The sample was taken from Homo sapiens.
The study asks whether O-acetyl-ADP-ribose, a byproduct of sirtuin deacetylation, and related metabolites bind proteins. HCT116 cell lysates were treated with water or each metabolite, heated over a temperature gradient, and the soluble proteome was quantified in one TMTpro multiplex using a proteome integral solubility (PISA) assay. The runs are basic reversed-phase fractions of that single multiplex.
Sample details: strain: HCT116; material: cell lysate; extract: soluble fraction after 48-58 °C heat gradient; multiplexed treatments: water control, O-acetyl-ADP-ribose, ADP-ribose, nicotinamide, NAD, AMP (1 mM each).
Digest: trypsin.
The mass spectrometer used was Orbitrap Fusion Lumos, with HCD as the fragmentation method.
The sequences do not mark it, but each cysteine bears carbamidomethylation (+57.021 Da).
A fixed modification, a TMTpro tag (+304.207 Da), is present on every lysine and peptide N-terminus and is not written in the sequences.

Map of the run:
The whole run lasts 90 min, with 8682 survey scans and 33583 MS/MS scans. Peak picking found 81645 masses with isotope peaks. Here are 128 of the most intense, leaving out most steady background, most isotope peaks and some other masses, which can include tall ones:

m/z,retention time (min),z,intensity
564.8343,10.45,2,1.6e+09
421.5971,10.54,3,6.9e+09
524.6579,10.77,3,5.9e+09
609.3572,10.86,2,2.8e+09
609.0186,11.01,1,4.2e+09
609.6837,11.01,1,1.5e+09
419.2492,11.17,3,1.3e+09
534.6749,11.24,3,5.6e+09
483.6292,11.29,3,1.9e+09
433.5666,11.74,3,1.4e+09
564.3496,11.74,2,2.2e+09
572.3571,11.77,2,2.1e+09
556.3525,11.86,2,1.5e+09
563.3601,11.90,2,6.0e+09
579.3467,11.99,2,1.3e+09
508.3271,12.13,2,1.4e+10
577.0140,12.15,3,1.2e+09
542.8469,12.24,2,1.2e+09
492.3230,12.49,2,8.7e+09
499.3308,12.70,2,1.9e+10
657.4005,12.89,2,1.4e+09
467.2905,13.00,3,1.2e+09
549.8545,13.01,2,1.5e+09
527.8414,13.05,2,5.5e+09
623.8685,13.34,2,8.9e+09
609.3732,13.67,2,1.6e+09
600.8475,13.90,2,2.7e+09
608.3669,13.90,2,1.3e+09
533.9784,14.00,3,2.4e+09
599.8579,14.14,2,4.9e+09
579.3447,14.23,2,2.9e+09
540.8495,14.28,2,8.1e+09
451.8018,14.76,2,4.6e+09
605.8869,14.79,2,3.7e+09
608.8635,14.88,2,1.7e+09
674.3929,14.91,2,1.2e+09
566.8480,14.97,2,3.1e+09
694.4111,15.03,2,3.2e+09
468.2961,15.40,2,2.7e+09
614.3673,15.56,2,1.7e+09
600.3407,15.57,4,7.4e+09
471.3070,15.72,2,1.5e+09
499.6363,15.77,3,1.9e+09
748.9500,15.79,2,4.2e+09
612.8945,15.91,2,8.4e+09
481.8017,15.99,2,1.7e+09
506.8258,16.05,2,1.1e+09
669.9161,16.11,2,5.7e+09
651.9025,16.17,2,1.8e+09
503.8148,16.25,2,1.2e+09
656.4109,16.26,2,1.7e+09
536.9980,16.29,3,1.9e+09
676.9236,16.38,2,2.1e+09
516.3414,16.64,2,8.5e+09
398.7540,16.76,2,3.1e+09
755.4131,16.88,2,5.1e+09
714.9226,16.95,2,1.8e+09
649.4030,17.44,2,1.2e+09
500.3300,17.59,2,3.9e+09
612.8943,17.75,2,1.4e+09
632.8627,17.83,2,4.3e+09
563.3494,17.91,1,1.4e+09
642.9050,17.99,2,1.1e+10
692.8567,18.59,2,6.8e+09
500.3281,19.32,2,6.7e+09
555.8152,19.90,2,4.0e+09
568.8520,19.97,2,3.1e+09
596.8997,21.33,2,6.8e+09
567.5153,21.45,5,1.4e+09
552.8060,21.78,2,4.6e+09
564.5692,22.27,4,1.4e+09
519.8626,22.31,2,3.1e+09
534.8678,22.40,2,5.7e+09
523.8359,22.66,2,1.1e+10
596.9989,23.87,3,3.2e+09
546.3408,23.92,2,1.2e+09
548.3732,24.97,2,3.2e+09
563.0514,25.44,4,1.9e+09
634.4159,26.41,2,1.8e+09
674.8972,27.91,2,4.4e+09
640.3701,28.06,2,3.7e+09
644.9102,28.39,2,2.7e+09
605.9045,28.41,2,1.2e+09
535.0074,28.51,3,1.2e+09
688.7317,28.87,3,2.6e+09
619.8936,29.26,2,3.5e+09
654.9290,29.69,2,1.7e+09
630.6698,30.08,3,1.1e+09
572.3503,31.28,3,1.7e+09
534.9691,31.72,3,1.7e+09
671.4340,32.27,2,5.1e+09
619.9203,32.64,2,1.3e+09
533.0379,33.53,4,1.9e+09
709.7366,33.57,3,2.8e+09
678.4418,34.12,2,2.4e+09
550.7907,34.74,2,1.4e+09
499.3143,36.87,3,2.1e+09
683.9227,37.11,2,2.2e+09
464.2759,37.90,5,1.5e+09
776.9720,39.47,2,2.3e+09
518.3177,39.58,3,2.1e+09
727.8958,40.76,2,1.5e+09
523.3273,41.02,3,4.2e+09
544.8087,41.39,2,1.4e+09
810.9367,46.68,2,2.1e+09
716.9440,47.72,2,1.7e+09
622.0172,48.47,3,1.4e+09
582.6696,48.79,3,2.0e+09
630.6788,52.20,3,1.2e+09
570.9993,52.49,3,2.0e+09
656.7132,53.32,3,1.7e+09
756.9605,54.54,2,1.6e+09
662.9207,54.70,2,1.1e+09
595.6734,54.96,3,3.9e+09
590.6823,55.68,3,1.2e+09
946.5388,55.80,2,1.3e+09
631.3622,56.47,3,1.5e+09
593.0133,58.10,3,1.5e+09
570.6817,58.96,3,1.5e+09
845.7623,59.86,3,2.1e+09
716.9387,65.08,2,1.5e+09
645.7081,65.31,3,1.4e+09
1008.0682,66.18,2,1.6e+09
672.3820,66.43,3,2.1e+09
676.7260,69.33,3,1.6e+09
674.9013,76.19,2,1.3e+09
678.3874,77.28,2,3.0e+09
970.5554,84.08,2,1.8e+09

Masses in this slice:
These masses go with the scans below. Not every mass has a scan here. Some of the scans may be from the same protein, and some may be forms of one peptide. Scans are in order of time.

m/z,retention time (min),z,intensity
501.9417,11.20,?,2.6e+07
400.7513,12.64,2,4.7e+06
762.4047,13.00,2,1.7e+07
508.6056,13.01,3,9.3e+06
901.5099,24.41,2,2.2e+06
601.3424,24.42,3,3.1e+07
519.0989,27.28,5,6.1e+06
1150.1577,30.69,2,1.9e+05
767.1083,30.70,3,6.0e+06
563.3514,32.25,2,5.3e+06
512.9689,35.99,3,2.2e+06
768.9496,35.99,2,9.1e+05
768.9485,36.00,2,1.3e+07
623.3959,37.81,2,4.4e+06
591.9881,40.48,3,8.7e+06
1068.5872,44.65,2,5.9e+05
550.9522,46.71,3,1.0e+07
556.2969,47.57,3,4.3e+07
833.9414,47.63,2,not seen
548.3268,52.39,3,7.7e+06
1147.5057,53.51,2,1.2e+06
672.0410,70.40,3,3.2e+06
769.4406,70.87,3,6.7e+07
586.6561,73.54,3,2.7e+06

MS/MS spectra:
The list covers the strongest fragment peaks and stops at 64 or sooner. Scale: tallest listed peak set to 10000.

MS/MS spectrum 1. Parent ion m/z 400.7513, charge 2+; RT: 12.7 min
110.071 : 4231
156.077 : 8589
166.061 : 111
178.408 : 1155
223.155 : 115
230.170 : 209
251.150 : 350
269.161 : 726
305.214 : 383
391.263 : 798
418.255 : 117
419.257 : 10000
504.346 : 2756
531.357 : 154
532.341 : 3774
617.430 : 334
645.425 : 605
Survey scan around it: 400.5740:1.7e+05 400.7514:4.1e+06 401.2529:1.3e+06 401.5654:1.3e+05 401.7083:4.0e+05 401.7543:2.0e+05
Ions assigned: no ion series assigned
Likeliest peptide: not identified

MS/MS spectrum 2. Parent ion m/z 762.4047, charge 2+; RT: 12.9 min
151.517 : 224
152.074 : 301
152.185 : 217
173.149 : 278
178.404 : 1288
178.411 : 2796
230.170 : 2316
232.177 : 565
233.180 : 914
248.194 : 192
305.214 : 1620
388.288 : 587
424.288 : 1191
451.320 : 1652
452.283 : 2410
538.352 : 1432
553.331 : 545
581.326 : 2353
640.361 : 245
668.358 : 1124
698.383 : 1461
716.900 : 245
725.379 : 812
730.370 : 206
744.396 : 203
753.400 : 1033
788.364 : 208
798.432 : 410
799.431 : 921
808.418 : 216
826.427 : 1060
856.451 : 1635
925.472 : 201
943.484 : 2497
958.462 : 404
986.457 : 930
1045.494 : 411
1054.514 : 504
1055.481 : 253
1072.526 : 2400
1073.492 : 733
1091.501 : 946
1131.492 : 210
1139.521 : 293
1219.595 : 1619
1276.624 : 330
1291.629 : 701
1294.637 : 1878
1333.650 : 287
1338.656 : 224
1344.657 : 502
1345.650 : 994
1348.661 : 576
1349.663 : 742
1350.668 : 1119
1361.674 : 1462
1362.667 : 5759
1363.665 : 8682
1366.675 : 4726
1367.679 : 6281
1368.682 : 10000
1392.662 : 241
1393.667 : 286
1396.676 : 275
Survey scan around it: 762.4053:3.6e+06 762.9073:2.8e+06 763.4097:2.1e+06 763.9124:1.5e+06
Ions assigned:
mz,ion
451.320,y1 +K
538.352,y2 +S
698.383,y3 +C
799.431,y4 +T
856.451,y5 +G
943.484,y6 +S
1072.526,y7 +E
452.283,b1 +F
581.326,b2 +E
668.358,b3 +S
725.379,b4 +G
826.427,b5 +T
986.457,b6 +C
1073.492,b7 +S
925.472,y6-H2O
1054.514,y7-H2O
808.418,b5-H2O
1055.481,b7-H2O
424.288,a1
553.331,a2
640.361,a3
798.432,a5
958.462,a6
1045.494,a7
753.400,precursor-H2O++
305.214,tag ion
Likeliest peptide: FESGTCSK
ID confidence: very high, 99%
Lower-ranked matches: none
Source protein: Epithelial splicing regulatory protein 1 (ESRP1, Q6NXG1)

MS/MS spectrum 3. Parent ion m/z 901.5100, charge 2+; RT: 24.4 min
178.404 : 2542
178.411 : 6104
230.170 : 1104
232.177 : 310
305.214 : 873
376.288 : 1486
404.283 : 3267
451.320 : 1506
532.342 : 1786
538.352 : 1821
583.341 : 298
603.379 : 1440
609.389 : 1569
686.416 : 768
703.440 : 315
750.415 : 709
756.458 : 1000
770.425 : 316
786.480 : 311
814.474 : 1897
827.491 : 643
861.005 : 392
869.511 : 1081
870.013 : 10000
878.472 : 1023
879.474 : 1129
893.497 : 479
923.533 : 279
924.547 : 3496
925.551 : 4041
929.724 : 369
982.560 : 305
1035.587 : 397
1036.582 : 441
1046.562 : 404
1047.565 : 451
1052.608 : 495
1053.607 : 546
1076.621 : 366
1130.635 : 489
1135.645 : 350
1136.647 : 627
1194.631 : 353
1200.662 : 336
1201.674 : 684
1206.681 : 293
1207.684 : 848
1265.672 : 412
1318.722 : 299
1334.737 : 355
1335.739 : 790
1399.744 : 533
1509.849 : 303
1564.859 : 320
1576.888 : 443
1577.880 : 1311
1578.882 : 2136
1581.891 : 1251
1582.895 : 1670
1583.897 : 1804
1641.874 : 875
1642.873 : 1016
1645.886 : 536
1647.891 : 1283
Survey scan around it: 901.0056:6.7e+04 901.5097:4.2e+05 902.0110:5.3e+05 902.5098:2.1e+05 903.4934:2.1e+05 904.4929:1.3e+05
Ions assigned:
mz,ion
451.320,y1 +K
538.352,y2 +S
609.389,y3 +A
756.458,y4 +F
827.491,y5 +A
924.547,y6 +P
1052.608,y7 +Q
404.283,b1 +V
532.342,b2 +Q
603.379,b3 +A
750.415,b4 +M[Oxidation]
878.472,b5 +Q
1046.562,b7 +PA
1035.587,y7-NH3
1135.645,y8-CH4SO
1206.681,y9-CH4SO
1334.737,y10-CH4SO
686.416,b4-CH4SO
814.474,b5-CH4SO
982.560,b7-CH4SO
1200.662,b9-CH4SO
376.288,a1
869.511,precursor-CH4SO++
305.214,tag ion
879.474,b5 iso1
925.551,y6 iso1
1036.582,y7-NH3 iso1
1047.565,b7 iso1
1053.607,y7 iso1
Likeliest peptide: VQAM[Oxidation]QPAFASK
ID confidence: very high, 99%
Lower-ranked matches: none
Source protein: E3 ubiquitin-protein ligase UBR5 (UBR5, O95071)

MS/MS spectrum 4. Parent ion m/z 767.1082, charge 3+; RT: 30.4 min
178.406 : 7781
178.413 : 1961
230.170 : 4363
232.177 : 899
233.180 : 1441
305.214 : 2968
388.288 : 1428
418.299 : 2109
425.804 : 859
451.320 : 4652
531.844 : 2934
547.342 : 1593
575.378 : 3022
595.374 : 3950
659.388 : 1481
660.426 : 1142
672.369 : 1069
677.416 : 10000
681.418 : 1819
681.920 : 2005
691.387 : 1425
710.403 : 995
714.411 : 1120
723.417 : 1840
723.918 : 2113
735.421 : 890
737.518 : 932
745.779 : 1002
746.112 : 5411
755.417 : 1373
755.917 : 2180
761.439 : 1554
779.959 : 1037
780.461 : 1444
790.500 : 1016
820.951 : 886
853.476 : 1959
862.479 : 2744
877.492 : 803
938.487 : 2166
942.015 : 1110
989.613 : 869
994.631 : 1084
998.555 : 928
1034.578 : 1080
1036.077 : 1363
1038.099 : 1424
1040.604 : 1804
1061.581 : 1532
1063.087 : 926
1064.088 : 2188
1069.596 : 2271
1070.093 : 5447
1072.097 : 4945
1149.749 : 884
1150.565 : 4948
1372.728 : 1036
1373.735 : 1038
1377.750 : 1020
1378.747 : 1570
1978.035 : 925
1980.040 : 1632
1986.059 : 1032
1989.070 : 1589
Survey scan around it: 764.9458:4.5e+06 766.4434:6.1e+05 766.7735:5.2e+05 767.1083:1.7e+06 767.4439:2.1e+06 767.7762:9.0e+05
Ions assigned:
mz,ion
451.320,y1 +K
595.374,y3 +GS
710.403,y4 +D
938.487,y6 +NN
1150.565,y8 +PD
418.299,b1 +L
547.342,b2 +E
660.426,b3 +L
1149.749,b5 +GK
575.378,b5++
681.418,b7++ +PD
761.439,precursor-NH3+++
305.214,tag ion
681.920,b7++ iso1
Likeliest peptide: LELGKPDNNDGSK
ID confidence: very high, 99%
Lower-ranked matches: none
Source protein: E3 ubiquitin-protein ligase UBR5 (UBR5, O95071)

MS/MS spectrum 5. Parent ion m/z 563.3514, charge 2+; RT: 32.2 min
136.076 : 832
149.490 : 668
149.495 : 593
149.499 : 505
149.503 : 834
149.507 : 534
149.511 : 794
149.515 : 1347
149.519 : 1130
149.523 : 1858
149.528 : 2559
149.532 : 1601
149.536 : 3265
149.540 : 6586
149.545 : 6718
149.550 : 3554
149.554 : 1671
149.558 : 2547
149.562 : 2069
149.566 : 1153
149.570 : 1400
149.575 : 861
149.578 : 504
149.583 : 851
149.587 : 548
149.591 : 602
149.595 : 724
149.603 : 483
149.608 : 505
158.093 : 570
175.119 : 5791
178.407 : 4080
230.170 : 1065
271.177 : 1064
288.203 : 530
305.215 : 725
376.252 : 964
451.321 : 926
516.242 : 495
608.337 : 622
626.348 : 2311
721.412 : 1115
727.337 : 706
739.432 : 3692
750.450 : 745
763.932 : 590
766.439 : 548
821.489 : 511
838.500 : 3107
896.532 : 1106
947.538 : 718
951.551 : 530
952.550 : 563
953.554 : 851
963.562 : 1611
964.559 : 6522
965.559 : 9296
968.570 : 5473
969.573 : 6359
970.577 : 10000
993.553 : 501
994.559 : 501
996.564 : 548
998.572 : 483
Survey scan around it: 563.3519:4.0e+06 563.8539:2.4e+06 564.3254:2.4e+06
Ions assigned:
mz,ion
175.119,y1 +R
288.203,y2 +I
750.450,y6
376.252,b1 +A
626.348,b3 +YS
739.432,b4 +I
838.500,b5 +V
158.093,y1-NH3
271.177,y2-NH3
608.337,b3-H2O
136.076,imm. Y
305.215,tag ion
Likeliest peptide: AYSIVIR
ID confidence: very high, 98%
Lower-ranked matches: none
Source protein: E3 ubiquitin-protein ligase UBR5 (UBR5, O95071)

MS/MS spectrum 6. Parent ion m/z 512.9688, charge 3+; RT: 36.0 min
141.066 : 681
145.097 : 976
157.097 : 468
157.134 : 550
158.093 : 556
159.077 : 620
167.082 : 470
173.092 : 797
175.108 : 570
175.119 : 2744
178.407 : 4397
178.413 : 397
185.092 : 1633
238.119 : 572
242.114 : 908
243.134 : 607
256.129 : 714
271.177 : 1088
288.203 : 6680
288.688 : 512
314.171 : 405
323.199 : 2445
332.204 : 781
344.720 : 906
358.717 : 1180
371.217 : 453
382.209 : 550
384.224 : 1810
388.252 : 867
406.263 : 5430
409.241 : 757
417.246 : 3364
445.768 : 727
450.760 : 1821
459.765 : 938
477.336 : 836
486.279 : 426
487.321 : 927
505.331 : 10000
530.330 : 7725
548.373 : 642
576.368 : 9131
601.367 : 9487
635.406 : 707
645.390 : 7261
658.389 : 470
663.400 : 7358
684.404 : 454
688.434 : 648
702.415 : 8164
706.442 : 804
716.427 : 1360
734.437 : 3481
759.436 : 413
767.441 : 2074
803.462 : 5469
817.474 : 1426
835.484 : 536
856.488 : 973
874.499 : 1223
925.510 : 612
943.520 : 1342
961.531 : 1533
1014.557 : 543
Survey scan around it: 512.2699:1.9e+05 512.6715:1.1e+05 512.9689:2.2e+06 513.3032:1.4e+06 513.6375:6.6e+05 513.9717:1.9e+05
Ions assigned:
mz,ion
175.119,y1 +R
288.203,y2 +I
417.246,y3 +E
530.330,y4 +I
601.367,y5 +A
702.415,y6 +T
803.462,y7 +T
874.499,y8 +A
961.531,y9 +S
406.263,b1 +T
505.331,b2 +V
576.368,b3 +A
663.400,b4 +S
734.437,b5 +A
835.484,b6 +T
158.093,y1-NH3
271.177,y2-NH3
684.404,y6-H2O
856.488,y8-H2O
943.520,y9-H2O
1014.557,y10-H2O
487.321,b2-H2O
645.390,b4-H2O
716.427,b5-H2O
817.474,b6-H2O
477.336,a2
548.373,a3
635.406,a4
706.442,a5
141.066,internal-AS-H2O
145.097,internal-AT-CO
159.077,internal-AS
173.092,internal-AT
243.134,internal-IE
314.171,internal-AIE
Likeliest peptide: TVASATTAIEIR
ID confidence: very high, 99%
Lower-ranked matches: none
Source protein: RalBP1-associated Eps domain-containing protein 1 (REPS1, Q96D71)

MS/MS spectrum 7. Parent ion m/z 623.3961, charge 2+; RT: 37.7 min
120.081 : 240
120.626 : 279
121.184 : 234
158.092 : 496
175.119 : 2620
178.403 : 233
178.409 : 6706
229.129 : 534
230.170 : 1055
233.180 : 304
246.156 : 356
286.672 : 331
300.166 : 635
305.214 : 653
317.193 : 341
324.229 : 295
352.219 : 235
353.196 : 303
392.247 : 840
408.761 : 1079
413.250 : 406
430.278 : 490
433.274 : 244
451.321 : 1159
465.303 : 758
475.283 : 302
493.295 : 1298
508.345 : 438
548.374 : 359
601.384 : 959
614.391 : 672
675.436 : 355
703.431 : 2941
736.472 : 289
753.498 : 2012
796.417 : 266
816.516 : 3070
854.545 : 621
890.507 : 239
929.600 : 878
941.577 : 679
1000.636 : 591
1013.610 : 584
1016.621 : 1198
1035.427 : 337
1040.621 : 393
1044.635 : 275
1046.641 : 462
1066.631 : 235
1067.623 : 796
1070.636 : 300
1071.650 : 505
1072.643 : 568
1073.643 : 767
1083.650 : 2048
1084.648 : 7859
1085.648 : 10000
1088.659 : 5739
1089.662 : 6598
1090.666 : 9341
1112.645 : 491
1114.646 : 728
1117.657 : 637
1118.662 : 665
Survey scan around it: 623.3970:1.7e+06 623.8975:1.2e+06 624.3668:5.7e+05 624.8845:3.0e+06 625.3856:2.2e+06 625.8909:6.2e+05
Ions assigned:
mz,ion
175.119,y1 +R
246.156,y2 +A
317.193,y3 +A
430.278,y4 +I
753.498,y7 +PLI
854.545,y8 +T
392.247,b1 +S
493.295,b2 +T
703.431,b4 +PL
816.516,b5 +I
929.600,b6 +I
1000.636,b7 +A
158.092,y1-NH3
229.129,y2-NH3
300.166,y3-NH3
413.250,y4-NH3
736.472,y7-NH3
475.283,b2-H2O
465.303,a2
675.436,a4
614.391,precursor-H2O++
324.229,internal-PLI
305.214,tag ion
Likeliest peptide: STPLIIAAR
ID confidence: very high, 99%
Lower-ranked matches: none
Source protein: Protein fem-1 homolog B (FEM1B, Q9UK73)

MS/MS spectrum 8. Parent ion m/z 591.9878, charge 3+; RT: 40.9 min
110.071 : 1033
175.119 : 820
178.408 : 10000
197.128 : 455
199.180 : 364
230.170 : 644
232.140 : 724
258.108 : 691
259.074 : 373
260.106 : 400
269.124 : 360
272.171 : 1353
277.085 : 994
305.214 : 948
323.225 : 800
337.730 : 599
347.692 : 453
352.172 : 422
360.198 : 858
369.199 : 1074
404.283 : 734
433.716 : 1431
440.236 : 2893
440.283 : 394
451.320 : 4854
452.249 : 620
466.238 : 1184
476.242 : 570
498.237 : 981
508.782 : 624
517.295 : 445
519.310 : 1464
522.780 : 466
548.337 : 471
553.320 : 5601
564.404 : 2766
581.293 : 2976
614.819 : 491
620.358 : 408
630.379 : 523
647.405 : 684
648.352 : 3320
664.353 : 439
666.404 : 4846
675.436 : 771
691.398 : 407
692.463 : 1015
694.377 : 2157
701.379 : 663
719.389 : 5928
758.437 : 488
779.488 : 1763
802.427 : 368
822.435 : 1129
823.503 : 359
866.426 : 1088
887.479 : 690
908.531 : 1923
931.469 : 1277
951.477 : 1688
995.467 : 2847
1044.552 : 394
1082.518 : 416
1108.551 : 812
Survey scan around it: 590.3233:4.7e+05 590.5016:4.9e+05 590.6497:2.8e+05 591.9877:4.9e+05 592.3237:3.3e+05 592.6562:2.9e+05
Ions assigned:
mz,ion
175.119,y1 +R
232.140,y2 +G
369.199,y3 +H
440.236,y4 +A
553.320,y5 +I
666.404,y6 +I
779.488,y7 +L
908.531,y8 +E
404.283,b1 +V
519.310,b2 +D
648.352,b3 +E
719.389,b4 +A
866.426,b5 +M[Oxidation]
995.467,b6 +E
1108.551,b7 +L
352.172,y3-NH3
701.379,b4-H2O
802.427,b5-CH4SO
931.469,b6-CH4SO
1044.552,b7-CH4SO
620.358,a3
691.398,a4
887.479,precursor++
259.074,internal-M[Oxidation]E-H2O
277.085,internal-M[Oxidation]E
110.071,imm. H
305.214,tag ion
Likeliest peptide: VDEAM[Oxidation]ELIIAHGR
ID confidence: very high, 99%
Lower-ranked matches: none
Source protein: E3 ubiquitin-protein ligase UBR5 (UBR5, O95071)

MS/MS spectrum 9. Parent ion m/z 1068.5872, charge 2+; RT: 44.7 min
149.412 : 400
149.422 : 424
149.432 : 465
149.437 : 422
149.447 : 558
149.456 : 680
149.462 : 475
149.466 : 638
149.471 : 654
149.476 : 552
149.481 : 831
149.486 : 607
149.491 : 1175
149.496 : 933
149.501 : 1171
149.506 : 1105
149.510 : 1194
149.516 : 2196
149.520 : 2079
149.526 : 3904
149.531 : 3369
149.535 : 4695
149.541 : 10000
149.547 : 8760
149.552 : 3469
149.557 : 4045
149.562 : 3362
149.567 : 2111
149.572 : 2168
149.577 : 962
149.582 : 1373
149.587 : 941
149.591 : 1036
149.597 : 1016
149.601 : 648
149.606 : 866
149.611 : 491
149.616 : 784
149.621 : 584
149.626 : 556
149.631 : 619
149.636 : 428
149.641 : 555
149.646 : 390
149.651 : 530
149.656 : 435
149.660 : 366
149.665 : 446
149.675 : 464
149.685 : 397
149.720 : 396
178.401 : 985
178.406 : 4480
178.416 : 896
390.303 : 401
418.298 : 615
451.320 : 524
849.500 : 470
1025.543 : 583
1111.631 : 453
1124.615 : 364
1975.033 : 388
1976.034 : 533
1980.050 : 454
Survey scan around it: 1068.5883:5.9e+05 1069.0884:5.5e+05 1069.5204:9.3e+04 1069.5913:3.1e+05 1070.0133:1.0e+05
Ions assigned:
mz,ion
451.320,y1 +K
1025.543,y6
1124.615,y7 +V
418.298,b1 +I
849.500,b6
1111.631,b8 +YV
390.303,a1
Likeliest peptide: IGSSLSYVNTTEEK
ID confidence: high, 90%
Lower-ranked matches: none
Source protein: Ubiquitin carboxyl-terminal hydrolase 32 (USP32, Q8NFA0)

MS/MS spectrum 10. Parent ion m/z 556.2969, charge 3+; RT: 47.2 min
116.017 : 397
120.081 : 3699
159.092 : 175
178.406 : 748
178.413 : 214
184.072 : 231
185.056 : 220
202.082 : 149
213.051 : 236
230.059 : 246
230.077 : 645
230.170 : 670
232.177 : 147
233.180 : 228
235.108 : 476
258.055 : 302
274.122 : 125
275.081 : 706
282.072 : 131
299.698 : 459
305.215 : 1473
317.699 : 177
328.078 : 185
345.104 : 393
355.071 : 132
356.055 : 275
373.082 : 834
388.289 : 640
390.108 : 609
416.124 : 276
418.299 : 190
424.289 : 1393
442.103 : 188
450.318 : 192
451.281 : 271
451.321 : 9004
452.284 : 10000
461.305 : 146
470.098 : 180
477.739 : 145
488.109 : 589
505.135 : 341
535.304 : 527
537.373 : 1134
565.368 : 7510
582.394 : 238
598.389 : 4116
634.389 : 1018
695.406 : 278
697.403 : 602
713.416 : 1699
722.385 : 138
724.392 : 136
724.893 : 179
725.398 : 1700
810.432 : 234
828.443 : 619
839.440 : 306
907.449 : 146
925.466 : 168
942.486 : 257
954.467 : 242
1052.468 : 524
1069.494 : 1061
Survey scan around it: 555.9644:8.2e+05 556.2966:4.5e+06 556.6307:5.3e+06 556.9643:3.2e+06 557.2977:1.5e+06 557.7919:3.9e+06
Ions assigned:
mz,ion
451.321,y1 +K
598.389,y2 +F
299.698,y2++
713.416,y3 +D
828.443,y4 +D
942.486,y5 +N
452.284,b1 +F
565.368,b2 +I
725.398,b3 +C
839.440,b4 +N
954.467,b5 +D
1069.494,b6 +D
695.406,y3-H2O
810.432,y4-H2O
925.466,y5-NH3
1052.468,b6-NH3
424.289,a1
537.373,a2
697.403,a3
202.082,internal-ND-CO
230.077,internal-ND
274.122,internal-IC
275.081,internal-CN
345.104,internal-NDD
390.108,internal-CND
505.135,internal-CNDD
120.081,imm. F
305.215,tag ion
Likeliest peptide: FICNDDFK
ID confidence: very high, 99%
Lower-ranked matches: none
Source protein: Cullin-4B (CUL4B, Q13620)

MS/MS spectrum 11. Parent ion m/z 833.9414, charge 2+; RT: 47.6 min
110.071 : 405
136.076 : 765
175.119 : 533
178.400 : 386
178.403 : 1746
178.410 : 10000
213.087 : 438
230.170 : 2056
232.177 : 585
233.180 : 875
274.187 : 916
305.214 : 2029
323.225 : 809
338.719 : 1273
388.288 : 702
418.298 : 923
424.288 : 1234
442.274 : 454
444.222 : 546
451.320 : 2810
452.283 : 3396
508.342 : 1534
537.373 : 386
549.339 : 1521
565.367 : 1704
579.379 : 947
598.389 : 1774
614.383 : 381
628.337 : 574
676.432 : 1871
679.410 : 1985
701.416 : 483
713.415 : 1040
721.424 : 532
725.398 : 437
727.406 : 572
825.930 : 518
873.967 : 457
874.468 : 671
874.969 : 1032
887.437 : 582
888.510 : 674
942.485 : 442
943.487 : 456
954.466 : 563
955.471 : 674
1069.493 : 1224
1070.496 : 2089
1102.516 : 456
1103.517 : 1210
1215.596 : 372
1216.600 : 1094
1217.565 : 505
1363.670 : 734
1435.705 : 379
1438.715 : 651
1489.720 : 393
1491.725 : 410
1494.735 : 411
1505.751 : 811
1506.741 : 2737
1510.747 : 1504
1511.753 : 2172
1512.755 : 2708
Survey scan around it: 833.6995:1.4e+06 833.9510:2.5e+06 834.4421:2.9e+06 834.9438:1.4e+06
The same neutral mass as scan 10, at another charge and at about the same time. The peaks in common include that scan's b2, b3, b5, b6, y1, y2, y3 and y5.
Ions assigned:
mz,ion
451.320,y1 +K
598.389,y2 +F
713.415,y3 +D
942.485,y5 +ND
1102.516,y6 +C
1215.596,y7 +I
452.283,b1 +F
565.367,b2 +I
725.398,b3 +C
954.466,b5 +ND
1069.493,b6 +D
424.288,a1
537.373,a2
305.214,tag ion
943.487,y5 iso1
955.471,b5 iso1
Likeliest peptide: FICNDDFK
ID confidence: very high, 99%
Lower-ranked matches: none
Source protein: Cullin-4B (CUL4B, Q13620)

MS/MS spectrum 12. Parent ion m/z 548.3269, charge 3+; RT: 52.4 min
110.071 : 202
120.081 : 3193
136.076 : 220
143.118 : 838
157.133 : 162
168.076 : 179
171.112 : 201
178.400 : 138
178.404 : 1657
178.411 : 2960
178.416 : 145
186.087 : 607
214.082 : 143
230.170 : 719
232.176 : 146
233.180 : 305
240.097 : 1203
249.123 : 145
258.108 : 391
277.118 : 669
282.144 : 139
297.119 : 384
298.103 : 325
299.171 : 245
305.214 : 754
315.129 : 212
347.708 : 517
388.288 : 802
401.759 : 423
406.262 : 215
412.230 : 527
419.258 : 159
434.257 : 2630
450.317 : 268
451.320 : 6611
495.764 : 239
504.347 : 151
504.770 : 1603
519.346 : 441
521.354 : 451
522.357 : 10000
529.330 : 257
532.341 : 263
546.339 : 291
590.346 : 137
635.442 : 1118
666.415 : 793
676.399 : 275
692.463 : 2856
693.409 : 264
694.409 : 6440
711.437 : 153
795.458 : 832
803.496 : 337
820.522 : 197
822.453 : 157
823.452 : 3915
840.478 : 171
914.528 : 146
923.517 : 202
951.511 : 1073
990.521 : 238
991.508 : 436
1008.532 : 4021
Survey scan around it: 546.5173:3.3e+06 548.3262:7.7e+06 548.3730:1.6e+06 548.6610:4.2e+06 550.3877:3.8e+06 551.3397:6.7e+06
Ions assigned:
mz,ion
451.320,y1 +K
522.357,y2 +A
635.442,y3 +L
692.463,y4 +G
820.522,y5 +Q
434.257,b1 +E
694.409,b3 +LF
823.452,b4 +E
951.511,b5 +Q
1008.532,b6 +G
504.347,y2-H2O
803.496,y5-NH3
529.330,b2-H2O
676.399,b3-H2O
990.521,b6-H2O
991.508,b6-NH3
406.262,a1
519.346,a2
666.415,a3
795.458,a4
923.517,a5
143.118,internal-GL-CO
171.112,internal-GL
186.087,internal-QG
240.097,internal-EQ-H2O
249.123,internal-FE-CO
258.108,internal-EQ
277.118,internal-FE
297.119,internal-EQG-H2O
299.171,internal-QGL
315.129,internal-EQG
120.081,imm. F
305.214,tag ion
Likeliest peptide: ELFEQGLAK
ID confidence: very high, 99%
Lower-ranked matches: none
Source protein: Deubiquitinase MYSM1 (MYSM1, Q5VVJ2)

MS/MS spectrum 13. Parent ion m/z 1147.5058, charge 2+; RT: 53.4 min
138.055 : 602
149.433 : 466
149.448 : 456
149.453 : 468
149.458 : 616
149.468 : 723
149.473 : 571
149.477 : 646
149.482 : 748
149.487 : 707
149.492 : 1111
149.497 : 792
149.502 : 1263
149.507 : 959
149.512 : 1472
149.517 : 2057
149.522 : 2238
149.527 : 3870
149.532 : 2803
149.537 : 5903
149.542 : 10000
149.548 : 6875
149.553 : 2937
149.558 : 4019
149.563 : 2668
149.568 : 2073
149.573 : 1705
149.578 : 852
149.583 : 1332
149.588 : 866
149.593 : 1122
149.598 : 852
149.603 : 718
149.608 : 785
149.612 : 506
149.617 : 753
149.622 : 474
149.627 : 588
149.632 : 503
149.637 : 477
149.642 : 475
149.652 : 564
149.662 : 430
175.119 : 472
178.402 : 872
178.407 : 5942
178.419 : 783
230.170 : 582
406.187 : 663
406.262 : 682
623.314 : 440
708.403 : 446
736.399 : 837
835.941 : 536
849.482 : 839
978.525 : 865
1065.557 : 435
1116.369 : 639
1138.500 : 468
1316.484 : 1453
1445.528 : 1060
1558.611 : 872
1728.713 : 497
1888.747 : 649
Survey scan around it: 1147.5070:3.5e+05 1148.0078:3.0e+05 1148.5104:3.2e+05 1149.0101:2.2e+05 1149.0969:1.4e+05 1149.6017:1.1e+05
Ions assigned:
mz,ion
175.119,y1 +R
406.187,y3 +CA
1116.369,y8
1316.484,y10 +SL
1445.528,y11 +E
1558.611,y12 +L
1728.713,y14 +GL
1888.747,y15 +C
406.262,b1 +T
623.314,b3 +CG
736.399,b4 +L
849.482,b5 +L
978.525,b6 +E
1065.557,b7 +S
708.403,a4
1138.500,precursor-H2O++
Likeliest peptide: TCGLLESLCCCTECAR
ID confidence: high, 90%
Lower-ranked matches: none
Source protein: E3 ubiquitin-protein ligase UBR5 (UBR5, O95071)

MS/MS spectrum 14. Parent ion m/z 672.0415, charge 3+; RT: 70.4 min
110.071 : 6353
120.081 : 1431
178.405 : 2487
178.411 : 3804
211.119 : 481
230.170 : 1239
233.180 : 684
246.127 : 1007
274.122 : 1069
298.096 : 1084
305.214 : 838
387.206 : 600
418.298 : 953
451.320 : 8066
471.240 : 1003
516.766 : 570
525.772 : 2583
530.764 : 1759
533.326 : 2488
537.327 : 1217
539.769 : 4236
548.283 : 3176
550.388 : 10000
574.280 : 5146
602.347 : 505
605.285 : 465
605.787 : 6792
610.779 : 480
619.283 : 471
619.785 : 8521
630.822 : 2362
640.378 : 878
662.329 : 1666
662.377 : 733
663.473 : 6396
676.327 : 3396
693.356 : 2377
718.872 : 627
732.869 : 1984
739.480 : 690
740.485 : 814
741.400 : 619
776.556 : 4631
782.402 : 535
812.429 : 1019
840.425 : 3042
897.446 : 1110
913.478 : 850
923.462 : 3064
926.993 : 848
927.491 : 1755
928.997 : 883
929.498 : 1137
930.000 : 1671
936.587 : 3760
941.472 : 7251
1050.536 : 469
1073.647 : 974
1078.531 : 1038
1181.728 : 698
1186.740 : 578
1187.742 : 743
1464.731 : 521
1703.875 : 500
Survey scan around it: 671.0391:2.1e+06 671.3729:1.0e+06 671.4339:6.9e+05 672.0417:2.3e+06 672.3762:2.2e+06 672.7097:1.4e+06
Ions assigned:
mz,ion
451.320,y1 +K
550.388,y2 +V
663.473,y3 +I
776.556,y4 +L
936.587,y5 +C
1073.647,y6 +H
537.327,y6++
741.400,y9++ +CFT
418.298,b1 +L
533.326,b2 +D
693.356,b3 +C
840.425,b4 +F
941.472,b5 +T
1078.531,b6 +H
539.769,b6++
619.785,b7++ +C
676.327,b8++ +L
1464.731,b9 +I
732.869,b9++
782.402,b10++ +V
923.462,b5-H2O
530.764,b6-H2O++
610.779,b7-H2O++
812.429,a4
913.478,a5
1050.536,a6
246.127,internal-CL-CO
274.122,internal-CL
298.096,internal-HC
387.206,internal-CLI
110.071,imm. H
120.081,imm. F
305.214,tag ion
Likeliest peptide: LDCFTHCLIVK
ID confidence: very high, 99%
Lower-ranked matches: none
Source protein: E3 ubiquitin-protein ligase UBR5 (UBR5, O95071)

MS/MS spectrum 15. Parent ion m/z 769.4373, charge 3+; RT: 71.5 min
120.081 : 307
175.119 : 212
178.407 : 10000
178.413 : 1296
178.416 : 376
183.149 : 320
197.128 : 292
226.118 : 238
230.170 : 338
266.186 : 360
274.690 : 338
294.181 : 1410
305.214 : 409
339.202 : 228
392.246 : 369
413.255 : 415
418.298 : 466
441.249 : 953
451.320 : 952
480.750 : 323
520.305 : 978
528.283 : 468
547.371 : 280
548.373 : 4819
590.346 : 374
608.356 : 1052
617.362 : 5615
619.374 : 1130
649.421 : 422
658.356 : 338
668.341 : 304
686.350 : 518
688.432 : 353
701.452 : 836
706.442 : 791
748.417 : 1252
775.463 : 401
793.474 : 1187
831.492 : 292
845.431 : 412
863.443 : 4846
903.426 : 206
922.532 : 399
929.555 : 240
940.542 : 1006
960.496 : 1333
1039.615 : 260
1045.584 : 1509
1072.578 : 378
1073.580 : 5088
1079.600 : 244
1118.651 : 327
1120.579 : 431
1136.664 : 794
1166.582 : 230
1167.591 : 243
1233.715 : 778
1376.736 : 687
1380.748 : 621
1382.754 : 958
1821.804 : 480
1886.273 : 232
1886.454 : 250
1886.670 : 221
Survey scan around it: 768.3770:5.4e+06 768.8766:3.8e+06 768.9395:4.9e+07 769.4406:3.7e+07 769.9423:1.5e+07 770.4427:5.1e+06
Ions assigned:
mz,ion
451.320,y1 +K
548.373,y2 +P
274.690,y2++
649.421,y3 +T
706.442,y4 +G
793.474,y5 +S
940.542,y6 +F
1039.615,y7 +V
1136.664,y8 +P
1233.715,y9 +P
617.362,y9++
392.246,b1 +S
520.305,b2 +Q
619.374,b3 +V
748.417,b4 +E
863.443,b5 +D
960.496,b6 +P
1073.580,b7 +L
688.432,y4-H2O
775.463,y5-H2O
922.532,y6-H2O
1118.651,y8-H2O
608.356,y9-H2O++
845.431,b5-H2O
1045.584,a7
197.128,internal-PV
294.181,internal-PPV
441.249,internal-PPVF
528.283,internal-PPVFS
120.081,imm. F
305.214,tag ion
Likeliest peptide: SQVEDPLPPVFSGTPK
ID confidence: very high, 99%
Lower-ranked matches: none
Source protein: Mitogen-activated protein kinase 7 (MAPK7, Q13164)

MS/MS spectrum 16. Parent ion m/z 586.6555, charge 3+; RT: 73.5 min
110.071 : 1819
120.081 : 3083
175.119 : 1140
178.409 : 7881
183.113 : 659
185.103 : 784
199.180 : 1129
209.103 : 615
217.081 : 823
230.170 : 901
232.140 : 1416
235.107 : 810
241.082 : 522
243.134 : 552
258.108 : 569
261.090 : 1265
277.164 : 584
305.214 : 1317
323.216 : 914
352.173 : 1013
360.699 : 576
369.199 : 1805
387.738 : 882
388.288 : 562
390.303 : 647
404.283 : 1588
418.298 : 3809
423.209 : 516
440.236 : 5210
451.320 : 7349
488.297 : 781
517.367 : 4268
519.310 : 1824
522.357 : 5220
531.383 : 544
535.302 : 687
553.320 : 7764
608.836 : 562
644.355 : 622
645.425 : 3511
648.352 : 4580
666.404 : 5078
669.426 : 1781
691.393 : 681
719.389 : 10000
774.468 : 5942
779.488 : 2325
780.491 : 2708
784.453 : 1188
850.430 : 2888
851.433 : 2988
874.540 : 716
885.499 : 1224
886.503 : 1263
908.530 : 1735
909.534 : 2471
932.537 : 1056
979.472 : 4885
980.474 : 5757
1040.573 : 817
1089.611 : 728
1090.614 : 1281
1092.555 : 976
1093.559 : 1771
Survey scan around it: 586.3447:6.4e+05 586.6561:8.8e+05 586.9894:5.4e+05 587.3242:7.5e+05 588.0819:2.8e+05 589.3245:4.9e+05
Compared with scan 8, this peptide measures about 16.00 Da lighter. The peaks in common include scan 8's y1, y2, y3, y4, y5, y6, y7 and y8. Moved by the same mass: scan 8's b5 to 850.430, b6 to 979.472, b7 to 1092.555.
Ions assigned:
mz,ion
175.119,y1 +R
232.140,y2 +G
369.199,y3 +H
185.103,y3++
440.236,y4 +A
553.320,y5 +I
277.164,y5++
666.404,y6 +I
779.488,y7 +L
908.530,y8 +E
404.283,b1 +V
519.310,b2 +D
648.352,b3 +E
719.389,b4 +A
850.430,b5 +M
979.472,b6 +E
1092.555,b7 +L
352.173,y3-NH3
423.209,y4-NH3
691.393,a4
209.103,internal-AH
243.134,internal-EL
261.090,internal-ME
110.071,imm. H
305.214,tag ion
851.433,b5 iso1
980.474,b6 iso1
Likeliest peptide: VDEAMELIIAHGR
ID confidence: very high, 99%
Lower-ranked matches: none
Source protein: E3 ubiquitin-protein ligase UBR5 (UBR5, O95071)

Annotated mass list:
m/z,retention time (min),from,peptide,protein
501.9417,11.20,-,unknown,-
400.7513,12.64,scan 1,unknown,-
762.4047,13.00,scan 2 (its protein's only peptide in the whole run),FESGTCSK,ESRP1 (rests on one peptide)
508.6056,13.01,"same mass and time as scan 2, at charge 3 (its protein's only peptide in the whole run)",FESGTCSK,ESRP1 (rests on one peptide)
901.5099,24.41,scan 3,VQAM[Oxidation]QPAFASK,UBR5
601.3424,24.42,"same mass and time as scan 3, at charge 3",VQAM[Oxidation]QPAFASK,UBR5
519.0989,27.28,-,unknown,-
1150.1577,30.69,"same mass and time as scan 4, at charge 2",LELGKPDNNDGSK,UBR5
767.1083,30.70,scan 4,LELGKPDNNDGSK,UBR5
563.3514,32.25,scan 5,AYSIVIR,UBR5
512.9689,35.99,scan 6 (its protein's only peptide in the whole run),TVASATTAIEIR,REPS1 (rests on one peptide)
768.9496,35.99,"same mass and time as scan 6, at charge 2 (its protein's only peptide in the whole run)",TVASATTAIEIR,REPS1 (rests on one peptide)
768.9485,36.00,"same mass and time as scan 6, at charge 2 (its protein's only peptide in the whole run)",TVASATTAIEIR,REPS1 (rests on one peptide)
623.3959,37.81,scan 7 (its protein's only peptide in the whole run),STPLIIAAR,FEM1B (rests on one peptide)
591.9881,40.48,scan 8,VDEAM[Oxidation]ELIIAHGR,UBR5
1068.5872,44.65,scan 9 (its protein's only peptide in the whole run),IGSSLSYVNTTEEK,USP32 (rests on one peptide)
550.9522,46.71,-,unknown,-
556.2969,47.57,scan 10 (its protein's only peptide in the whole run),FICNDDFK,CUL4B (rests on one peptide)
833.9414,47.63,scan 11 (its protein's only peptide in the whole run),FICNDDFK,CUL4B (rests on one peptide)
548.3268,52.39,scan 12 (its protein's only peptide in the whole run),ELFEQGLAK,MYSM1 (rests on one peptide)
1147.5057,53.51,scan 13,TCGLLESLCCCTECAR,UBR5
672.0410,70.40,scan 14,LDCFTHCLIVK,UBR5
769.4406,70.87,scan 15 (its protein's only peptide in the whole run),SQVEDPLPPVFSGTPK,MAPK7 (rests on one peptide)
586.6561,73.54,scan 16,VDEAMELIIAHGR,UBR5

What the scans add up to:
- Scans 3, 4, 5, 8, 13, 14 and 16: 6 peptides of E3 ubiquitin-protein ligase UBR5 (UBR5, O95071). These scans cover residues 79-91, 1198-1213, 1380-1390, 1787-1793, 2405-2415 and 2442-2454 of its 2799 residues.